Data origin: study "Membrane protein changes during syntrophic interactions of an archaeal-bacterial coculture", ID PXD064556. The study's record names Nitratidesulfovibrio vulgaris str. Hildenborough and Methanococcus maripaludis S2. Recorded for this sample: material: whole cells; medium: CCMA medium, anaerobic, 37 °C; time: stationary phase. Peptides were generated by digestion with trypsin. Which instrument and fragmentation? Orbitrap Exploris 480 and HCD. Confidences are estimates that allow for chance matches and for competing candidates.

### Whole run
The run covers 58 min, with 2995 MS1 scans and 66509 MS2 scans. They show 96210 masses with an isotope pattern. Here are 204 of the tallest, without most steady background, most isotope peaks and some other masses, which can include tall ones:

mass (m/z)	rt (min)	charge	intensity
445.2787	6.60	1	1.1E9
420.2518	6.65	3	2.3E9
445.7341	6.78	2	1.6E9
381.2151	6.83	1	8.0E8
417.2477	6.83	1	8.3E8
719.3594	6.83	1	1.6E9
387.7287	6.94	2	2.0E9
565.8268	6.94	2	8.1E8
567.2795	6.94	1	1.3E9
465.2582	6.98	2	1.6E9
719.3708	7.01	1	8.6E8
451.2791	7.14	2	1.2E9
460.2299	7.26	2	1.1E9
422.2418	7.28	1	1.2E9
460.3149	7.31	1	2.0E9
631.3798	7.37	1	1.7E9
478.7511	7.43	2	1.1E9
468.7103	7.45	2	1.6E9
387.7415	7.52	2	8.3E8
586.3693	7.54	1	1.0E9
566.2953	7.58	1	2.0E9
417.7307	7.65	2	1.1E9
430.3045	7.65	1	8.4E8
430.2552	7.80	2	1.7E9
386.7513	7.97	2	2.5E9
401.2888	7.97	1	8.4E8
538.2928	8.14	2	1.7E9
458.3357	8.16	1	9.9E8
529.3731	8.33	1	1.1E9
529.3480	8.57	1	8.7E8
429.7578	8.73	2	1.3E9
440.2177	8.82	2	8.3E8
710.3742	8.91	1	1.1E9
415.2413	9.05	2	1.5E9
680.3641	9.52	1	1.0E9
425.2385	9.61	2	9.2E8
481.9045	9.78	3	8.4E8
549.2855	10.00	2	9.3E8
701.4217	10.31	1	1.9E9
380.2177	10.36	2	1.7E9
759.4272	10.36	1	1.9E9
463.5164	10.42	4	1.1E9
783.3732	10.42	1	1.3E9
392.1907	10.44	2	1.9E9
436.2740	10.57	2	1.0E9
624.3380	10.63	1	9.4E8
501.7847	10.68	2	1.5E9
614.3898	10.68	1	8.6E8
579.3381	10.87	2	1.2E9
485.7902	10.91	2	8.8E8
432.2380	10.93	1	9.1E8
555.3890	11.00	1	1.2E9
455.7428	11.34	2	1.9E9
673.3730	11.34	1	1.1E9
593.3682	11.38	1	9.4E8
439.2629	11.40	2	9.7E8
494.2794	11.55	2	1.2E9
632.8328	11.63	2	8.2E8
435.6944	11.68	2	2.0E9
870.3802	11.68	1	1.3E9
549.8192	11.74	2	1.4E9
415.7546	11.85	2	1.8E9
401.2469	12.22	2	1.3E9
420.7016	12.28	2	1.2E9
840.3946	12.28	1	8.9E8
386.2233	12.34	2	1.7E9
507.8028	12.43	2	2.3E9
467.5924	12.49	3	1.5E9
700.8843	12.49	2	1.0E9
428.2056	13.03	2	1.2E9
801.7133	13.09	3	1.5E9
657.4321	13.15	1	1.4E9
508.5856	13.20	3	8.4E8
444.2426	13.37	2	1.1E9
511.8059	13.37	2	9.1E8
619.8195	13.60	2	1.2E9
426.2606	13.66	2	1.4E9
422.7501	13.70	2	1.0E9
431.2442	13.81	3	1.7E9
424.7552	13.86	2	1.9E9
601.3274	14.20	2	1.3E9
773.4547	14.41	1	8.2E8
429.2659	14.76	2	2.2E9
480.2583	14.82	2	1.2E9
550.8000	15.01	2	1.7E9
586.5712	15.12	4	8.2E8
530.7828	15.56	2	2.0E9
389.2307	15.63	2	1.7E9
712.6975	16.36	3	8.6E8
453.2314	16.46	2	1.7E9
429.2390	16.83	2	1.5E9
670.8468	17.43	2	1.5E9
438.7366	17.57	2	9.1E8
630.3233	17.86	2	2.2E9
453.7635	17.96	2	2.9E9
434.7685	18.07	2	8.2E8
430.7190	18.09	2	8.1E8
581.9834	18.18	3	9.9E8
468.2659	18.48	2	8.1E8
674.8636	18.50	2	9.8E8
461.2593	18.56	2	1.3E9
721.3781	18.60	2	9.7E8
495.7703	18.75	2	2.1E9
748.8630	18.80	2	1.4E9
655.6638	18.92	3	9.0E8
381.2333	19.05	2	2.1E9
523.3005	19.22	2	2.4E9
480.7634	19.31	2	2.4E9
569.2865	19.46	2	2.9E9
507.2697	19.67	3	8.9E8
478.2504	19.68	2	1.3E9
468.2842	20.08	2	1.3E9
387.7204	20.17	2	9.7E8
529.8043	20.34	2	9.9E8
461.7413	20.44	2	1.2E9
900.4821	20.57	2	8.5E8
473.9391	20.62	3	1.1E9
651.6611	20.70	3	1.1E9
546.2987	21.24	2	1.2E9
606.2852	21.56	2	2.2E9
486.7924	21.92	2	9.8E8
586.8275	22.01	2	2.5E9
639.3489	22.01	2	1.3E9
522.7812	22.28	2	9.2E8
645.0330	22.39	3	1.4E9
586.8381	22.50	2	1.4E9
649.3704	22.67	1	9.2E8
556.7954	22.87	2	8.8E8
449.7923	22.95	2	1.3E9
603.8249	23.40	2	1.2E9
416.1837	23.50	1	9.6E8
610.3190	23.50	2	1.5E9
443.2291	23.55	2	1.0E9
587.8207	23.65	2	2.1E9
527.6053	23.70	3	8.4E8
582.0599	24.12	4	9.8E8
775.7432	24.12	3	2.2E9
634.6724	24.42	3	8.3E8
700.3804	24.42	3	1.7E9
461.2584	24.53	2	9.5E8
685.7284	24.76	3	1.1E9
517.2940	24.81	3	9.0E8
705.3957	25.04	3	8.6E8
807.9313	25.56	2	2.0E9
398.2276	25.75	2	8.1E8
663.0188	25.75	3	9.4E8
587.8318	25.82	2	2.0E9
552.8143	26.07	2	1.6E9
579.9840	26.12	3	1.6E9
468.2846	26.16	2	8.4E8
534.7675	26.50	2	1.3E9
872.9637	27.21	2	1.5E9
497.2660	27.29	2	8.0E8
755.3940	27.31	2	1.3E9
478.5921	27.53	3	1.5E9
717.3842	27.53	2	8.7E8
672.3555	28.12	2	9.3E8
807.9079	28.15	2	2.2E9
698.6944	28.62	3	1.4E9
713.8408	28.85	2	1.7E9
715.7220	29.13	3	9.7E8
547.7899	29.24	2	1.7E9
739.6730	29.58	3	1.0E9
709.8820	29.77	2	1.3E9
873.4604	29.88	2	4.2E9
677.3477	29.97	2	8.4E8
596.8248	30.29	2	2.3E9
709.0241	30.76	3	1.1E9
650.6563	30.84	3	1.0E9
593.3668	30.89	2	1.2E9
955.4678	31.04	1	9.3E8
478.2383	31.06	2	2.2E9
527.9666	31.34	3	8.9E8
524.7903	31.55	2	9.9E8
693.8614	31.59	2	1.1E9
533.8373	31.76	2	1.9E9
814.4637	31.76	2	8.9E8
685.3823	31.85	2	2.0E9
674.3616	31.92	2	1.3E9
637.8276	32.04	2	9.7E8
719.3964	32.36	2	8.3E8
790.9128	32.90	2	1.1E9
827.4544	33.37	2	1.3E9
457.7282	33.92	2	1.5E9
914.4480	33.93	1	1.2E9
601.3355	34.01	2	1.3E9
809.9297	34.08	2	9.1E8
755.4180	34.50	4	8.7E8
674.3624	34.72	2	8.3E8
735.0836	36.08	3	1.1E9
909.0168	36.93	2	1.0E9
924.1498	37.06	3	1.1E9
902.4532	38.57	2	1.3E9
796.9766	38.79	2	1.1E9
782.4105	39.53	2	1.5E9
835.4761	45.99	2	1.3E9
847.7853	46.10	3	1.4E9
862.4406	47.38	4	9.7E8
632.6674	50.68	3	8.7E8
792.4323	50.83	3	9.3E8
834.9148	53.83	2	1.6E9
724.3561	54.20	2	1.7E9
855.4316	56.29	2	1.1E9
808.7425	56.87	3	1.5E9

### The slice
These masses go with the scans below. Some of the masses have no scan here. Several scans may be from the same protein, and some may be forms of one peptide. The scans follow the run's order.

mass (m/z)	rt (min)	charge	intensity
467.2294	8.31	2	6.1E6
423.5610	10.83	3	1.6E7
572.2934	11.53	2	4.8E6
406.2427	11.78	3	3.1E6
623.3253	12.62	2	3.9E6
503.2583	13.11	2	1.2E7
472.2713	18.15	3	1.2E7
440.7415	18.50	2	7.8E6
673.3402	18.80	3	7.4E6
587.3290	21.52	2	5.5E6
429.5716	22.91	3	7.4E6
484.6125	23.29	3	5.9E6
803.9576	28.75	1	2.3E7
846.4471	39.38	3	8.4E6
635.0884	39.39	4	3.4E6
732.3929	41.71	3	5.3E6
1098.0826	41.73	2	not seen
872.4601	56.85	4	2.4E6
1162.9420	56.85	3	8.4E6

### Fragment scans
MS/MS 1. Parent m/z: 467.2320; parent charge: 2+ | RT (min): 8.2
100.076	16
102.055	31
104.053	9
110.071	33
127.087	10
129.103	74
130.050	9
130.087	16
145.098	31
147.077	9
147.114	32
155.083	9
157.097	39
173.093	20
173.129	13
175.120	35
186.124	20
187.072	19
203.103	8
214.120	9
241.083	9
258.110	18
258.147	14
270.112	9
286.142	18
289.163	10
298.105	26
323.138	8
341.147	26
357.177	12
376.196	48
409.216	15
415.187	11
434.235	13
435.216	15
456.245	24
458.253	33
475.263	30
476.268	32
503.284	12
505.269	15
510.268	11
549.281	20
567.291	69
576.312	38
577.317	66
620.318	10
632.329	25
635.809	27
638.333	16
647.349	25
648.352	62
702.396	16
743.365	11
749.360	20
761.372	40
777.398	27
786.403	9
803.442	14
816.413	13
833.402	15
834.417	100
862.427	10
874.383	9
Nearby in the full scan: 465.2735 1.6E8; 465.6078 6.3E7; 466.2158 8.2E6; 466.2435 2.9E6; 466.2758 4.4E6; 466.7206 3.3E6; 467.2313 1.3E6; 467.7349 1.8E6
Top hit: ATEEDLQK
Certainty: fairly confident
Ions assigned: y1+ 147.114, y4+ 503.284, y5+ 632.329, y6+ 761.372, y7+ 862.427, b2+ 173.093, y1-H2O+ 129.103, y1-NH3+ 130.087, y2-NH3+ 258.147, y6-H2O+ 743.365, b2-H2O+ 155.083, a2+ 145.098, imm. E 102.055

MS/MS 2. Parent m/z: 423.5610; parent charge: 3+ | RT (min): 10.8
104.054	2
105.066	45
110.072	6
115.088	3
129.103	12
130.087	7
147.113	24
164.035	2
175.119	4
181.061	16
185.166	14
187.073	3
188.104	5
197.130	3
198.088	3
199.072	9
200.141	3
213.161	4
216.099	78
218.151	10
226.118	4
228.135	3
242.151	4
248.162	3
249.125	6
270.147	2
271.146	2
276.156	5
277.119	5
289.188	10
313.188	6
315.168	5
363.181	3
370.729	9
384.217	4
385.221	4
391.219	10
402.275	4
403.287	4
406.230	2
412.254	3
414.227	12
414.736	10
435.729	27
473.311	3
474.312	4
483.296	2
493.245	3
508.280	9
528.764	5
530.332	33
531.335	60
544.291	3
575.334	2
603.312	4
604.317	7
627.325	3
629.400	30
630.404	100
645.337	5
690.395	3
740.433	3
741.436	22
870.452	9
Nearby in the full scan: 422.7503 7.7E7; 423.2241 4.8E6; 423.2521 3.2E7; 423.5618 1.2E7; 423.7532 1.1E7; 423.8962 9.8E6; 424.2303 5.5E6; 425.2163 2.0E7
Top hit: IVADPQHPYTK
Certainty: confident
Ions assigned: y1+ 147.113, y2+ 248.162, y4+ 508.280, y5+ 645.337, y7+ 870.452, y7++ 435.729, y8++ 493.245, y9++ 528.764, b2+ 213.161, y1-H2O+ 129.103, y1-NH3+ 130.087, y5-H2O+ 627.325, a2+ 185.166, imm. H 110.072
Another precursor seems to contribute: SQVGALAAK, charge 2, m/z 422.75; its peaks: b2+ 216.099, y2+ 218.151, y3+ 289.188, b3+ 315.168, y4+ 402.275, y5+ 473.311, y6+ 530.332, y7+ 629.400

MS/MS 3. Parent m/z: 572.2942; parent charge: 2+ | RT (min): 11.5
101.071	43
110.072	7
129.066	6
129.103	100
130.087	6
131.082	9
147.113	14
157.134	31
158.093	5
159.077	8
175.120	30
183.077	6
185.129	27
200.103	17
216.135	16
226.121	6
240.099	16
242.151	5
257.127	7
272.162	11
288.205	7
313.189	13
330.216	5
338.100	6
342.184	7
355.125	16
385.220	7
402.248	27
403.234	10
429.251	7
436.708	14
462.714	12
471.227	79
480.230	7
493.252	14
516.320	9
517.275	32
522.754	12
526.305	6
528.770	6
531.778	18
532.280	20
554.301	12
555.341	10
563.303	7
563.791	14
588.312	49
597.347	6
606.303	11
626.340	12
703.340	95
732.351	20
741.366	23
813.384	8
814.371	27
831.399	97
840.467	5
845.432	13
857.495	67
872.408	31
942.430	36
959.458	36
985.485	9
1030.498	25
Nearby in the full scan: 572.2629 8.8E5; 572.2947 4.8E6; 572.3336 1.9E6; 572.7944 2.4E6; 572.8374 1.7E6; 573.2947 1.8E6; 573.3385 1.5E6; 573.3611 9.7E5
Top hit: LAQQDADNLR
Certainty: confident
Ions assigned: y1+ 175.120, y2+ 288.205, y3+ 402.248, y4+ 517.275, y5+ 588.312, y6+ 703.340, y7+ 831.399, y8+ 959.458, y8++ 480.230, y9+ 1030.498, b2+ 185.129, b3+ 313.189, y1-NH3+ 158.093, y3-NH3+ 385.220, y7-H2O+ 813.384, y7-NH3+ 814.371, y8-NH3+ 942.430, y8-H2O++ 471.227, a2+ 157.134, AQ internal 200.103, QQ internal 257.127, imm. Q 101.071

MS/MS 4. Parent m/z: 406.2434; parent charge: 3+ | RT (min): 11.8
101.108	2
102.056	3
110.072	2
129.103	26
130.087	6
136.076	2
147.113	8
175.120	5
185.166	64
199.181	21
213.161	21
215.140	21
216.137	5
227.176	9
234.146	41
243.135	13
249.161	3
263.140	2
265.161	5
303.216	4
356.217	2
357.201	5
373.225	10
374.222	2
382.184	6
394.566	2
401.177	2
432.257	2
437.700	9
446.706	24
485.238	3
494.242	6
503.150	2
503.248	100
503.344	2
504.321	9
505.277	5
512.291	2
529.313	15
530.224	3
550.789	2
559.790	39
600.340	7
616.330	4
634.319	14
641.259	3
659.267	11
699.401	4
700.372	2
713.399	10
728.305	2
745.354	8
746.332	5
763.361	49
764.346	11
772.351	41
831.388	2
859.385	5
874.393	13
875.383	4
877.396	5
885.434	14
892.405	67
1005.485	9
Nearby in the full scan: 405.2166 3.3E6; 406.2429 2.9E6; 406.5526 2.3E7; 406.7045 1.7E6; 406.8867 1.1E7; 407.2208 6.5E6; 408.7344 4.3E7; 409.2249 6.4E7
Top hit: KVYIPSPEKR
Certainty: fairly confident
Ions assigned: y1+ 175.120, y2+ 303.216, y3+ 432.257, y4+ 529.313, y4++ 265.161, y6+ 713.399, y6++ 357.201, b4+ 504.321, y4-NH3+ 512.291, b3-H2O+ 373.225, a1+ 101.108, imm. E 102.056, imm. Y 136.076
Another precursor seems to contribute: VLLEEERDSK, charge 3, m/z 406.55; its peaks: y1+ 147.113, b2+ 213.161, y2+ 234.146, y4+ 505.277, y5+ 634.319, y6+ 763.361, y7+ 892.405, y8+ 1005.485

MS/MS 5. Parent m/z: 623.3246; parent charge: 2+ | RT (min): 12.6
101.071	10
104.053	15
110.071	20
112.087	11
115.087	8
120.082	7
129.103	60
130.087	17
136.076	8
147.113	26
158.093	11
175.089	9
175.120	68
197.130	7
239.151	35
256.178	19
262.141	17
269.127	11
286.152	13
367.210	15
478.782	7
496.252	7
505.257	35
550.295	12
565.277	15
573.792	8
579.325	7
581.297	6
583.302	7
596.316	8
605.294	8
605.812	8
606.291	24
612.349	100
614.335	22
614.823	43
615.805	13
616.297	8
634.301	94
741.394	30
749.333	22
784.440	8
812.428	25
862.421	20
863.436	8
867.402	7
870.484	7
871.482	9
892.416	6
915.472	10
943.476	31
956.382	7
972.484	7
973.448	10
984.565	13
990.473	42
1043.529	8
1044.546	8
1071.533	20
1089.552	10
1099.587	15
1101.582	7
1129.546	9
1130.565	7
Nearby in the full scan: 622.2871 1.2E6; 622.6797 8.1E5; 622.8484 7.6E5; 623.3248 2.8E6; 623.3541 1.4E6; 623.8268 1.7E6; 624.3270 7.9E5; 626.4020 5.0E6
Top hit: VRQLDEAMQR
Certainty: confident
Ions assigned: y1+ 175.120, y4+ 505.257, y5+ 634.301, y6+ 749.333, y7+ 862.421, y8+ 990.473, y9++ 573.792, b2+ 256.178, b5+ 612.349, b6+ 741.394, b7+ 812.428, b8+ 943.476, b9+ 1071.533, y1-NH3+ 158.093, y2-NH3+ 286.152, y5-H2O+ 616.297, y8-NH3+ 973.448, y9-NH3+ 1129.546, y9-NH3++ 565.277, b2-NH3+ 239.151, b3-NH3+ 367.210, a7+ 784.440, a8+ 915.472, imm. Q 101.071, imm. M 104.053, imm. R-NH3 112.087

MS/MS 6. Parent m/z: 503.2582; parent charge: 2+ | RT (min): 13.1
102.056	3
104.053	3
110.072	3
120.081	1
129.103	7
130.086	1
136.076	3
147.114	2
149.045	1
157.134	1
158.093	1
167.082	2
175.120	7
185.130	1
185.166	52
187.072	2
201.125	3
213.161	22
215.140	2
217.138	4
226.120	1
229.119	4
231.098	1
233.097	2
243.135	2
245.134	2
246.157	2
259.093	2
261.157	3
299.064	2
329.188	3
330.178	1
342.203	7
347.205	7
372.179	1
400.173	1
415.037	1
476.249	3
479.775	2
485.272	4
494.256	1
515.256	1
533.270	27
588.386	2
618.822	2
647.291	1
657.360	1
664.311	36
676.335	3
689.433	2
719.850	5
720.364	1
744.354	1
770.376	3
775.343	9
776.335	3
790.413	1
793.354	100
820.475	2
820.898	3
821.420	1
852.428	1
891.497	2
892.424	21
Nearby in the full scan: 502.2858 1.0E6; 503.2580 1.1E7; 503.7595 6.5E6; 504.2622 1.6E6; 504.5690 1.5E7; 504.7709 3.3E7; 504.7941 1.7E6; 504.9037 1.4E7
Top hit: IVEMGETAR
Certainty: confident
Ions assigned: y1+ 175.120, y2+ 246.157, y3+ 347.205, y4+ 476.249, y5+ 533.270, y6+ 664.311, y7+ 793.354, y8+ 892.424, b2+ 213.161, b3+ 342.203, y1-NH3+ 158.093, y3-NH3+ 330.178, y5-H2O+ 515.256, y6-NH3+ 647.291, y7-H2O+ 775.343, y7-NH3+ 776.335, a2+ 185.166, precursor-H2O++ 494.256, GE internal 187.072, VE-CO internal 201.125, VE internal 229.119, ET internal 231.098, imm. E 102.056, imm. M 104.053

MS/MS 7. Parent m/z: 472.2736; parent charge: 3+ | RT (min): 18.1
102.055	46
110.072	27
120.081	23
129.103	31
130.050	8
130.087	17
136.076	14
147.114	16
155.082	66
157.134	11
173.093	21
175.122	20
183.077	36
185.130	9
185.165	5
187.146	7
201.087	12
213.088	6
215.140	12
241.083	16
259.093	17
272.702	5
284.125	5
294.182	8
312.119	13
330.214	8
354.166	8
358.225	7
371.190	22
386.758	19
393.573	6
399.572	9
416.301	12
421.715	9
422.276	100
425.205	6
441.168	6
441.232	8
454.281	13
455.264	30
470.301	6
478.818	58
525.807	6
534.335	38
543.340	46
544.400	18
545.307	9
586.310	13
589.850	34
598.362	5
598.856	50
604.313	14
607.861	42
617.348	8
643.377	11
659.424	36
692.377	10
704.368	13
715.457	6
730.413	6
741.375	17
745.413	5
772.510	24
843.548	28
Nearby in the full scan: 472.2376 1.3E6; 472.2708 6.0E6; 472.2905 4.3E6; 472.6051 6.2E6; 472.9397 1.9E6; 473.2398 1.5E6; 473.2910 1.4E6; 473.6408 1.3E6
Top hit: EAEEIALDKLRK
Certainty: confident
Ions assigned: y1+ 147.114, y3+ 416.301, y4+ 544.400, y4++ 272.702, y5+ 659.424, y5++ 330.214, y6+ 772.510, y6++ 386.758, y7+ 843.548, y7++ 422.276, y8++ 478.818, y9++ 543.340, y10++ 607.861, y11++ 643.377, b2+ 201.087, y1-H2O+ 129.103, y1-NH3+ 130.087, y8-NH3++ 470.301, y9-H2O++ 534.335, y10-H2O++ 598.856, b2-H2O+ 183.077, b3-H2O+ 312.119, b4-H2O+ 441.168, a1+ 102.055, a2+ 173.093, IA-CO internal 157.134, IA internal 185.130, EE-H2O internal 241.083, EE internal 259.093

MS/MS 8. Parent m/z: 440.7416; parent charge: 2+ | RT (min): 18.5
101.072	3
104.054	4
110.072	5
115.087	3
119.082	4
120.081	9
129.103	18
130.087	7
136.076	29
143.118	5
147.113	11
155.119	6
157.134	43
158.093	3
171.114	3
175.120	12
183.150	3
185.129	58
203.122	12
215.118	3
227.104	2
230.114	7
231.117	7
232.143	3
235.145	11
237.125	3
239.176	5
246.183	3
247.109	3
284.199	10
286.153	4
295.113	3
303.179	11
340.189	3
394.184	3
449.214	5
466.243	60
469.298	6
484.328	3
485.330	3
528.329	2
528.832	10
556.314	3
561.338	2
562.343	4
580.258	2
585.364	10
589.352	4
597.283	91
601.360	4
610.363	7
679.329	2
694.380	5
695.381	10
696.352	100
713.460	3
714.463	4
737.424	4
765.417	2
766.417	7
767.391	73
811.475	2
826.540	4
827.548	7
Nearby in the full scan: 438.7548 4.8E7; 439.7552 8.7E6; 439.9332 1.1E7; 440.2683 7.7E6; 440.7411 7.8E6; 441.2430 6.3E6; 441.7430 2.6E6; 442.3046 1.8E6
Top hit: IAVMYAGR
Certainty: confident
Ions assigned: y1+ 175.120, y2+ 232.143, y3+ 303.179, y4+ 466.243, y5+ 597.283, y6+ 696.352, y7+ 767.391, b2+ 185.129, b3+ 284.199, y1-NH3+ 158.093, y2-NH3+ 215.118, y3-NH3+ 286.153, y4-NH3+ 449.214, y5-NH3+ 580.258, y6-NH3+ 679.329, a2+ 157.134, AV-CO internal 143.118, AV internal 171.114, VM-CO internal 203.122, VM internal 231.117, MY internal 295.113, VMY internal 394.184, imm. M 104.054, imm. Y 136.076

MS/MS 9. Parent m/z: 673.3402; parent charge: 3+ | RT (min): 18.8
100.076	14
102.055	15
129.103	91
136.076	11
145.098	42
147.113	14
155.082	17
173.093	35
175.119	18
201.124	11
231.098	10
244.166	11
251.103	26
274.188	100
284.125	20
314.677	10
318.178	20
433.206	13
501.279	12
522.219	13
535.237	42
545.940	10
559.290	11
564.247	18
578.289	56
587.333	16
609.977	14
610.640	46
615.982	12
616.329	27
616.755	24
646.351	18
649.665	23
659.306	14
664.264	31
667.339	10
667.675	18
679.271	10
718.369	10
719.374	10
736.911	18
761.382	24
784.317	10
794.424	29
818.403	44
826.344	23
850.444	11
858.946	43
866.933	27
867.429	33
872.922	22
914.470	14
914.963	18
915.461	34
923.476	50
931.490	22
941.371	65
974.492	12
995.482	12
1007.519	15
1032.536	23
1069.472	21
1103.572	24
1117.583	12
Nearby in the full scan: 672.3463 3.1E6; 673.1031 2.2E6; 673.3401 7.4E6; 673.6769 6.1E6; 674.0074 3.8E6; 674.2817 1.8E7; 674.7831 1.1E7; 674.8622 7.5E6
Top hit: ATEEDLQKATGLDEKDVR
Certainty: confident
Ions assigned: y1+ 175.119, y2+ 274.188, y5+ 646.351, y6+ 761.382, y8+ 931.490, y9+ 1032.536, y10+ 1103.572, y13++ 736.911, y14++ 794.424, y15++ 858.946, y16+++ 615.982, y17+++ 649.665, b2+ 173.093, b16++ 872.922, y5-H2O++ 314.677, y8-NH3+ 914.470, b2-H2O+ 155.082, b3-H2O+ 284.125, a2+ 145.098, precursor-H2O+++ 667.339, imm. E 102.055, precursor-H2O+++ M+1 667.675

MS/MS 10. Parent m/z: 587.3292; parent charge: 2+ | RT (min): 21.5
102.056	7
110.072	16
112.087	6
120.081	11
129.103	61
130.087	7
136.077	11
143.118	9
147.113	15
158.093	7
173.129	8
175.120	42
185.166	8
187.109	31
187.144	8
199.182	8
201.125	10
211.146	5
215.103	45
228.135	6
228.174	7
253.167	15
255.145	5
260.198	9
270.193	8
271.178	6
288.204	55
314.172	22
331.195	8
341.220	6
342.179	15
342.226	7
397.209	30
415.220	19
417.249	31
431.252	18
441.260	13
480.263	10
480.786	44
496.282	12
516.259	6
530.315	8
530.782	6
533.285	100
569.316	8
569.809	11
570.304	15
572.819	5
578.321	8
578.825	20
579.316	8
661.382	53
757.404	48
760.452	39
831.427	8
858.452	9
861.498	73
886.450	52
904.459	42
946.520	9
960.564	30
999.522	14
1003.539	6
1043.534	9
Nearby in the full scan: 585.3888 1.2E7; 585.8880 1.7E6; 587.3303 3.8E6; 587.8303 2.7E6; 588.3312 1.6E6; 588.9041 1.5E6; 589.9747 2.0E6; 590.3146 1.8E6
Top hit: IRGAMLDELR
Certainty: confident
Ions assigned: y1+ 175.120, y2+ 288.204, y3+ 417.249, y8+ 904.459, y9++ 530.782, b2+ 270.193, b7+ 757.404, b8+ 886.450, b9+ 999.522, y1-NH3+ 158.093, y2-NH3+ 271.178, y7-H2O++ 415.220, y9-NH3+ 1043.534, b2-NH3+ 253.167, a8+ 858.452, precursor-H2O++ 578.321, imm. E 102.056, imm. R-NH3 112.087

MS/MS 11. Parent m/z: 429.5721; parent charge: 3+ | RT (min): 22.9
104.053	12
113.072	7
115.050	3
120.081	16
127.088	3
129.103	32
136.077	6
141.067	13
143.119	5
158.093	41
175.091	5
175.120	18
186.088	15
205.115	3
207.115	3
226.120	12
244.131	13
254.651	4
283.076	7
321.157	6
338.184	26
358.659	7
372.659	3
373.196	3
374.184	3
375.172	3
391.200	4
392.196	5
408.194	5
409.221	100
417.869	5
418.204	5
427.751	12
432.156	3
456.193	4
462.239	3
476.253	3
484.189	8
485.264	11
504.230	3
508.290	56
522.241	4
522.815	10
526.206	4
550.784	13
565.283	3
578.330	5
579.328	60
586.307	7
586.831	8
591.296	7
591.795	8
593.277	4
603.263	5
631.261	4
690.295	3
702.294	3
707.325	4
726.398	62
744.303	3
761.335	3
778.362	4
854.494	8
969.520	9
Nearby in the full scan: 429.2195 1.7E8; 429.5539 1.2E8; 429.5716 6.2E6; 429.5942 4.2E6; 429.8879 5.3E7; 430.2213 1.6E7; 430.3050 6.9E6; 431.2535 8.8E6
Top hit: no reliable match
Seems to contain ions of: NAMDKFAVAYR, charge 3, m/z 429.22; its peaks: y1+ 175.120, b2+ 186.088, y2+ 338.184, y3+ 409.221, b4+ 432.156, y4+ 508.290, y5+ 579.328, y6+ 726.398, y7+ 854.494, y8+ 969.520

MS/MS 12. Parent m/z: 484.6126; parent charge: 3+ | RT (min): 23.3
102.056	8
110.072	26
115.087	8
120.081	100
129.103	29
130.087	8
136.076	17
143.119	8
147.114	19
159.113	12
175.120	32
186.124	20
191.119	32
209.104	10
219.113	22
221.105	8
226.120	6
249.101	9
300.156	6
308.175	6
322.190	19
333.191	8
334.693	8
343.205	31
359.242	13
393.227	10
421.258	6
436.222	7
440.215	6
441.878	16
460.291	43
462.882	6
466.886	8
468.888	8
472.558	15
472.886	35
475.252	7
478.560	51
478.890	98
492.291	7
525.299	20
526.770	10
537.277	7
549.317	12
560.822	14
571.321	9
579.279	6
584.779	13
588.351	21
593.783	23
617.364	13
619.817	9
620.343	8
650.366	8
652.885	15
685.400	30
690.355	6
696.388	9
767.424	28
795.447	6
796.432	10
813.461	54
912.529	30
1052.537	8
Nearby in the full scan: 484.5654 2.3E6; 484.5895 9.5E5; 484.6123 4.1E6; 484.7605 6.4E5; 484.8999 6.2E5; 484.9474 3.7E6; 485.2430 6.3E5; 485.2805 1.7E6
Top hit: FAIAHVGAPQTALR
Certainty: confident
Ions assigned: y1+ 175.120, y3+ 359.242, y4+ 460.291, y5+ 588.351, y6+ 685.400, y6++ 343.205, y8+ 813.461, y9+ 912.529, y10++ 525.299, y11++ 560.822, y12++ 617.364, y13++ 652.885, b2+ 219.113, b7+ 696.388, b8+ 767.424, y5-NH3+ 571.321, y6-NH3++ 334.693, y8-H2O+ 795.447, y8-NH3+ 796.432, a2+ 191.119, AH internal 209.104, PQ internal 226.120, AHV internal 308.175, IAH internal 322.190, AIAH internal 393.227, IAHV internal 421.258, imm. H 110.072, imm. F 120.081

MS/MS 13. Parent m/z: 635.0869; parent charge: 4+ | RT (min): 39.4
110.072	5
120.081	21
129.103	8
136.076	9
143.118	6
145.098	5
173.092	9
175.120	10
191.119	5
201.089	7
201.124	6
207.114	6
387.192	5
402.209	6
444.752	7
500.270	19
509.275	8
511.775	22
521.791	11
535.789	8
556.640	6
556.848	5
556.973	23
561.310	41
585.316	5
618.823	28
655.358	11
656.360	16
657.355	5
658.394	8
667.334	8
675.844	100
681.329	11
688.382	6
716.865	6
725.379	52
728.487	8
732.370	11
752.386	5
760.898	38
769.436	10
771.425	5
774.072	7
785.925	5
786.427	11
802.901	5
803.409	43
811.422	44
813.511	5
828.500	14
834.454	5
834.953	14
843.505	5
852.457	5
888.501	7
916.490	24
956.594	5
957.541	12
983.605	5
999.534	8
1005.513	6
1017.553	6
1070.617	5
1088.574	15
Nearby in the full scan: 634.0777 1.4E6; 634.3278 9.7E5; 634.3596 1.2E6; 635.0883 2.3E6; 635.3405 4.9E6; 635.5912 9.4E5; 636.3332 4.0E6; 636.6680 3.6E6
Top hit: FALRDEALTAVNDVSFTLGRGER
Certainty: fairly confident
Ions assigned: y1+ 175.120, y9++ 511.775, y10++ 561.310, y11++ 618.823, y12++ 675.844, y13++ 725.379, y14++ 760.898, y15++ 811.422, b6+ 732.370, b7+ 803.409, b7++ 402.209, b8+ 916.490, b9++ 509.275, b10+ 1088.574, y9-NH3+ 1005.513, y12-NH3++ 667.334, y13-NH3++ 716.865, y14-NH3++ 752.386, y15-NH3++ 802.901, b5-H2O+ 585.316, b9-H2O+ 999.534, b9-H2O++ 500.270, b10-H2O++ 535.789, a2+ 191.119, a8+ 888.501, TA-CO internal 145.098, TA internal 173.092, EA internal 201.089, imm. F 120.081

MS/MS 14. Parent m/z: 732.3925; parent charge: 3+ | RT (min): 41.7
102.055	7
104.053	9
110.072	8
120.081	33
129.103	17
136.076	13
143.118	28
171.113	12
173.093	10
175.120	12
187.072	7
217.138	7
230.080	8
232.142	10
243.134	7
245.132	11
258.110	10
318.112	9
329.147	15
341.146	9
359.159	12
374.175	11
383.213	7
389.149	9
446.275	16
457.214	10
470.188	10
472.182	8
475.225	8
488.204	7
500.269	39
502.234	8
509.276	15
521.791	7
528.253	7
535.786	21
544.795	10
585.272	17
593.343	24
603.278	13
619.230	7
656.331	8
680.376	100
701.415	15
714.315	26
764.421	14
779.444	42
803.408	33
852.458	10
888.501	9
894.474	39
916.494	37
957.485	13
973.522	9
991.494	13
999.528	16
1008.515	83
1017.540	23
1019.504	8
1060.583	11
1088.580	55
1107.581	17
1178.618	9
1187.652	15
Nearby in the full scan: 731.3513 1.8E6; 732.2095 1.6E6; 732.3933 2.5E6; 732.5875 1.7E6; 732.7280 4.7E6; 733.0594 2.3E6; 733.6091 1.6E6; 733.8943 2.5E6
Compared with scan 13, the neutral mass is about 342.16 Da lighter. Recurring here: scan 13's b7+, b8+, b9++, b10+ and y1+.
Top hit: FALRDEALTAVNDVSFTLGR
Certainty: confident
Ions assigned: y1+ 175.120, y2+ 232.142, y4+ 446.275, y5+ 593.343, y6+ 680.376, y7+ 779.444, y8+ 894.474, y9+ 1008.515, y10+ 1107.581, y11+ 1178.618, b7+ 803.408, b8+ 916.494, b9+ 1017.540, b9++ 509.276, b10+ 1088.580, b10++ 544.795, b11+ 1187.652, y9-NH3+ 991.494, b9-H2O+ 999.528, b9-H2O++ 500.269, b10-H2O++ 535.786, a8+ 888.501, a10+ 1060.583, AV-CO internal 143.118, AV internal 171.113, TA internal 173.093, ND internal 230.080, VND internal 329.147, imm. E 102.055, imm. F 120.081

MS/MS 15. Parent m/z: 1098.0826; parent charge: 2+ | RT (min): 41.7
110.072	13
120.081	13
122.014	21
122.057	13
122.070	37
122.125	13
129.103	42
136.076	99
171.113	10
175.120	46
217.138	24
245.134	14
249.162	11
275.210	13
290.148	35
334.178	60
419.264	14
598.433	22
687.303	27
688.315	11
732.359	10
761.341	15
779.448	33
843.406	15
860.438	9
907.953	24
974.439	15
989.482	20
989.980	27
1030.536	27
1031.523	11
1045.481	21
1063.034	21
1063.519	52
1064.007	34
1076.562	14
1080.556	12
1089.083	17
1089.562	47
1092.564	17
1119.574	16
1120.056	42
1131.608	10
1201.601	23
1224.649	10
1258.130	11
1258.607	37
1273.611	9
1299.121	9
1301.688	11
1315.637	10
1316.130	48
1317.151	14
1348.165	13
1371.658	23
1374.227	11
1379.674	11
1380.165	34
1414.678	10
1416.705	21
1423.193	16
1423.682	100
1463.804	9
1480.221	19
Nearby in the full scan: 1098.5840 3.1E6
Top hit: FALRDEALTAVNDVSFTLGR
Certainty: tentative
Ions assigned: y1+ 175.120, y7+ 779.448, y14+ 1463.804, b6+ 732.359, b12+ 1301.688, b13+ 1416.705, precursor-H2O++ 1089.083, precursor-NH3++ 1089.562, imm. F 120.081

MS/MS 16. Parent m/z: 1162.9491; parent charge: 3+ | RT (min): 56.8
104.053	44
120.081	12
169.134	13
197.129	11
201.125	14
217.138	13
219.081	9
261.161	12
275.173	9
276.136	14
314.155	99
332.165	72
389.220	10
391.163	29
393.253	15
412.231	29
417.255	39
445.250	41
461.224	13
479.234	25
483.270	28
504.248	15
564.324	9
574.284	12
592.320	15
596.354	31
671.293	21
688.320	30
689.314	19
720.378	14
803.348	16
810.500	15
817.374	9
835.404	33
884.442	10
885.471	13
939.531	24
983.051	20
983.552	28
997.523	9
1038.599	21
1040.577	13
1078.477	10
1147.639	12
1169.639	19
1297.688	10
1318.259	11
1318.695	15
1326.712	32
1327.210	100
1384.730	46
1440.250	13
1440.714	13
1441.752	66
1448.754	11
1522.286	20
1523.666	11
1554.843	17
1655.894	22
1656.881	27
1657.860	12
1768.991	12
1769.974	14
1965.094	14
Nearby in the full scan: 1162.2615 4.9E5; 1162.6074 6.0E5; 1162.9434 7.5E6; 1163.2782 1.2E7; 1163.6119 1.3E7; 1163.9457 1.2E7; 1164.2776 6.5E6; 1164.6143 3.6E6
Top hit: ISMIFQDPMMTLNPVLTIGSQMVETILAHQK
Certainty: fairly confident
Ions assigned: y2+ 275.173, y3+ 412.231, y4+ 483.270, y5+ 596.354, y8+ 939.531, y9+ 1038.599, y10+ 1169.639, y12+ 1384.730, y13+ 1441.752, y14+ 1554.843, y15+ 1655.894, y18+ 1965.094, y18++ 983.051, y24++ 1326.712, b2+ 201.125, b3+ 332.165, b4+ 445.250, b5+ 592.320, b6+ 720.378, b7+ 835.404, b3-H2O+ 314.155, a4+ 417.255, a5+ 564.324, PV-CO internal 169.134, PV internal 197.129, SM internal 219.081, IF internal 261.161, FQ internal 276.136, IFQ internal 389.220, FQD internal 391.163, SMIF internal 479.234, IFQD internal 504.248, PMMTLN internal 688.320, imm. M 104.053, imm. F 120.081, y18++ M+1 983.552

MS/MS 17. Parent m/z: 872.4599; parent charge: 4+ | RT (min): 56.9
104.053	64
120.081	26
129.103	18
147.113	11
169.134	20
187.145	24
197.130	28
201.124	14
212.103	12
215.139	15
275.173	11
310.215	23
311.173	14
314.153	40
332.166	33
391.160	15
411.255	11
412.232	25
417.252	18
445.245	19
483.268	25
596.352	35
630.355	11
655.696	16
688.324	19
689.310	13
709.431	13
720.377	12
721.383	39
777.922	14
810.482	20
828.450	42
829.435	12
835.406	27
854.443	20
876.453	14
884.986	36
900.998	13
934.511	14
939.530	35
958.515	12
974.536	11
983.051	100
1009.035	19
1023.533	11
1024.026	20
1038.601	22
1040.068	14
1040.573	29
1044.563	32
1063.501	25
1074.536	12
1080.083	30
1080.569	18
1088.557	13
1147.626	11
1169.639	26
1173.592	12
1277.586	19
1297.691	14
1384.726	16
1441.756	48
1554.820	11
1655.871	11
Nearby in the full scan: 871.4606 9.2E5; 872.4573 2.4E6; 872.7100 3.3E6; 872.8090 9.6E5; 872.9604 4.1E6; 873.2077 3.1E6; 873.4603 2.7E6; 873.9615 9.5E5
The same neutral mass as scan 16, at another charge and at about the same time. Recurring here: that scan's y8+, y9+, y10+, y12+, y13+, y14+, y15+ and y18++.
Top hit: ISMIFQDPMMTLNPVLTIGSQMVETILAHQK
Certainty: confident
Ions assigned: y1+ 147.113, y2+ 275.173, y3+ 412.232, y4+ 483.268, y5+ 596.352, y6+ 709.431, y7+ 810.482, y8+ 939.530, y9+ 1038.601, y10+ 1169.639, y11+ 1297.691, y12+ 1384.726, y13+ 1441.756, y13++ 721.383, y14+ 1554.820, y14++ 777.922, y15+ 1655.871, y15++ 828.450, y16++ 884.986, y17++ 934.511, y18++ 983.051, y18+++ 655.696, y19++ 1040.068, b2+ 201.124, b3+ 332.166, b4+ 445.245, b6+ 720.377, b7+ 835.406, b9+ 1063.501, y1-H2O+ 129.103, y18-NH3++ 974.536, b3-H2O+ 314.153, b11-H2O+ 1277.586, a4+ 417.252, PV-CO internal 169.134, TL-CO internal 187.145, PV internal 197.130, NP internal 212.103, TL internal 215.139, PVL internal 310.215, NPV internal 311.173, FQD internal 391.160, imm. M 104.053, imm. F 120.081, y19++ M+1 1040.573

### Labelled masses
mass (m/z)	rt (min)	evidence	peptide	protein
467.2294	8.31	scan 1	ATEEDLQK	fliA
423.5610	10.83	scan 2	IVADPQHPYTK	Oligopeptide/dipeptide ABC transporter, ATP-binding protein (Q72FP7)
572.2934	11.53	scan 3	LAQQDADNLR	DAK2 domain/degV family protein (Q72AQ0)
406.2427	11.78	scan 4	KVYIPSPEKR	Oligopeptide/dipeptide ABC transporter, ATP-binding protein (Q72FP7)
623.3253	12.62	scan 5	VRQLDEAMQR	fliA
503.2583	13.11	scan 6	IVEMGETAR	Oligopeptide/dipeptide ABC transporter, ATP-binding protein (Q72FP7)
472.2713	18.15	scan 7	EAEEIALDKLRK	Oligopeptide/dipeptide ABC transporter, ATP-binding protein (Q72FP7)
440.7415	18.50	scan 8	IAVMYAGR	Oligopeptide/dipeptide ABC transporter, ATP-binding protein (Q72FP7)
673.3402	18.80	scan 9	ATEEDLQKATGLDEKDVR	fliA
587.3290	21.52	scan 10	IRGAMLDELR	fliA
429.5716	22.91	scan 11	unknown	-
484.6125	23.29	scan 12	FAIAHVGAPQTALR	DAK2 domain/degV family protein (Q72AQ0)
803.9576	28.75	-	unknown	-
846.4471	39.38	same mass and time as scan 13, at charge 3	FALRDEALTAVNDVSFTLGRGER	Oligopeptide/dipeptide ABC transporter, ATP-binding protein (Q72FP7)
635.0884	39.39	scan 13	FALRDEALTAVNDVSFTLGRGER	Oligopeptide/dipeptide ABC transporter, ATP-binding protein (Q72FP7)
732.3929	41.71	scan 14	FALRDEALTAVNDVSFTLGR	Oligopeptide/dipeptide ABC transporter, ATP-binding protein (Q72FP7)
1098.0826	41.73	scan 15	FALRDEALTAVNDVSFTLGR (uncertain)	Oligopeptide/dipeptide ABC transporter, ATP-binding protein (Q72FP7), if the peptide is right
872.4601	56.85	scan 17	ISMIFQDPMMTLNPVLTIGSQMVETILAHQK	Oligopeptide/dipeptide ABC transporter, ATP-binding protein (Q72FP7)
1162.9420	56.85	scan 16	ISMIFQDPMMTLNPVLTIGSQMVETILAHQK	Oligopeptide/dipeptide ABC transporter, ATP-binding protein (Q72FP7)

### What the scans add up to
- Scans 1, 5, 9 and 10: 4 peptides of RNA polymerase sigma factor (fliA, Q726C4, Nitratidesulfovibrio vulgaris). These scans cover residues 98-107, 120-129 and 138-155 of its 265 residues.
- Scans 2, 4, 6, 7, 8, 13, 14, 16 and 17: 8 peptides of Oligopeptide/dipeptide ABC transporter, ATP-binding protein (DVU_0166, Q72FP7, Nitratidesulfovibrio vulgaris). These scans cover residues 14-36, 92-122, 127-147 and 225-252 of its 328 residues. Scan 15 may belong here too.
- Scans 3 and 12: 2 peptides of DAK2 domain/degV family protein (DVU_1942, Q72AQ0, Nitratidesulfovibrio vulgaris). These scans cover residues 467-476 and 552-565 of its 637 residues.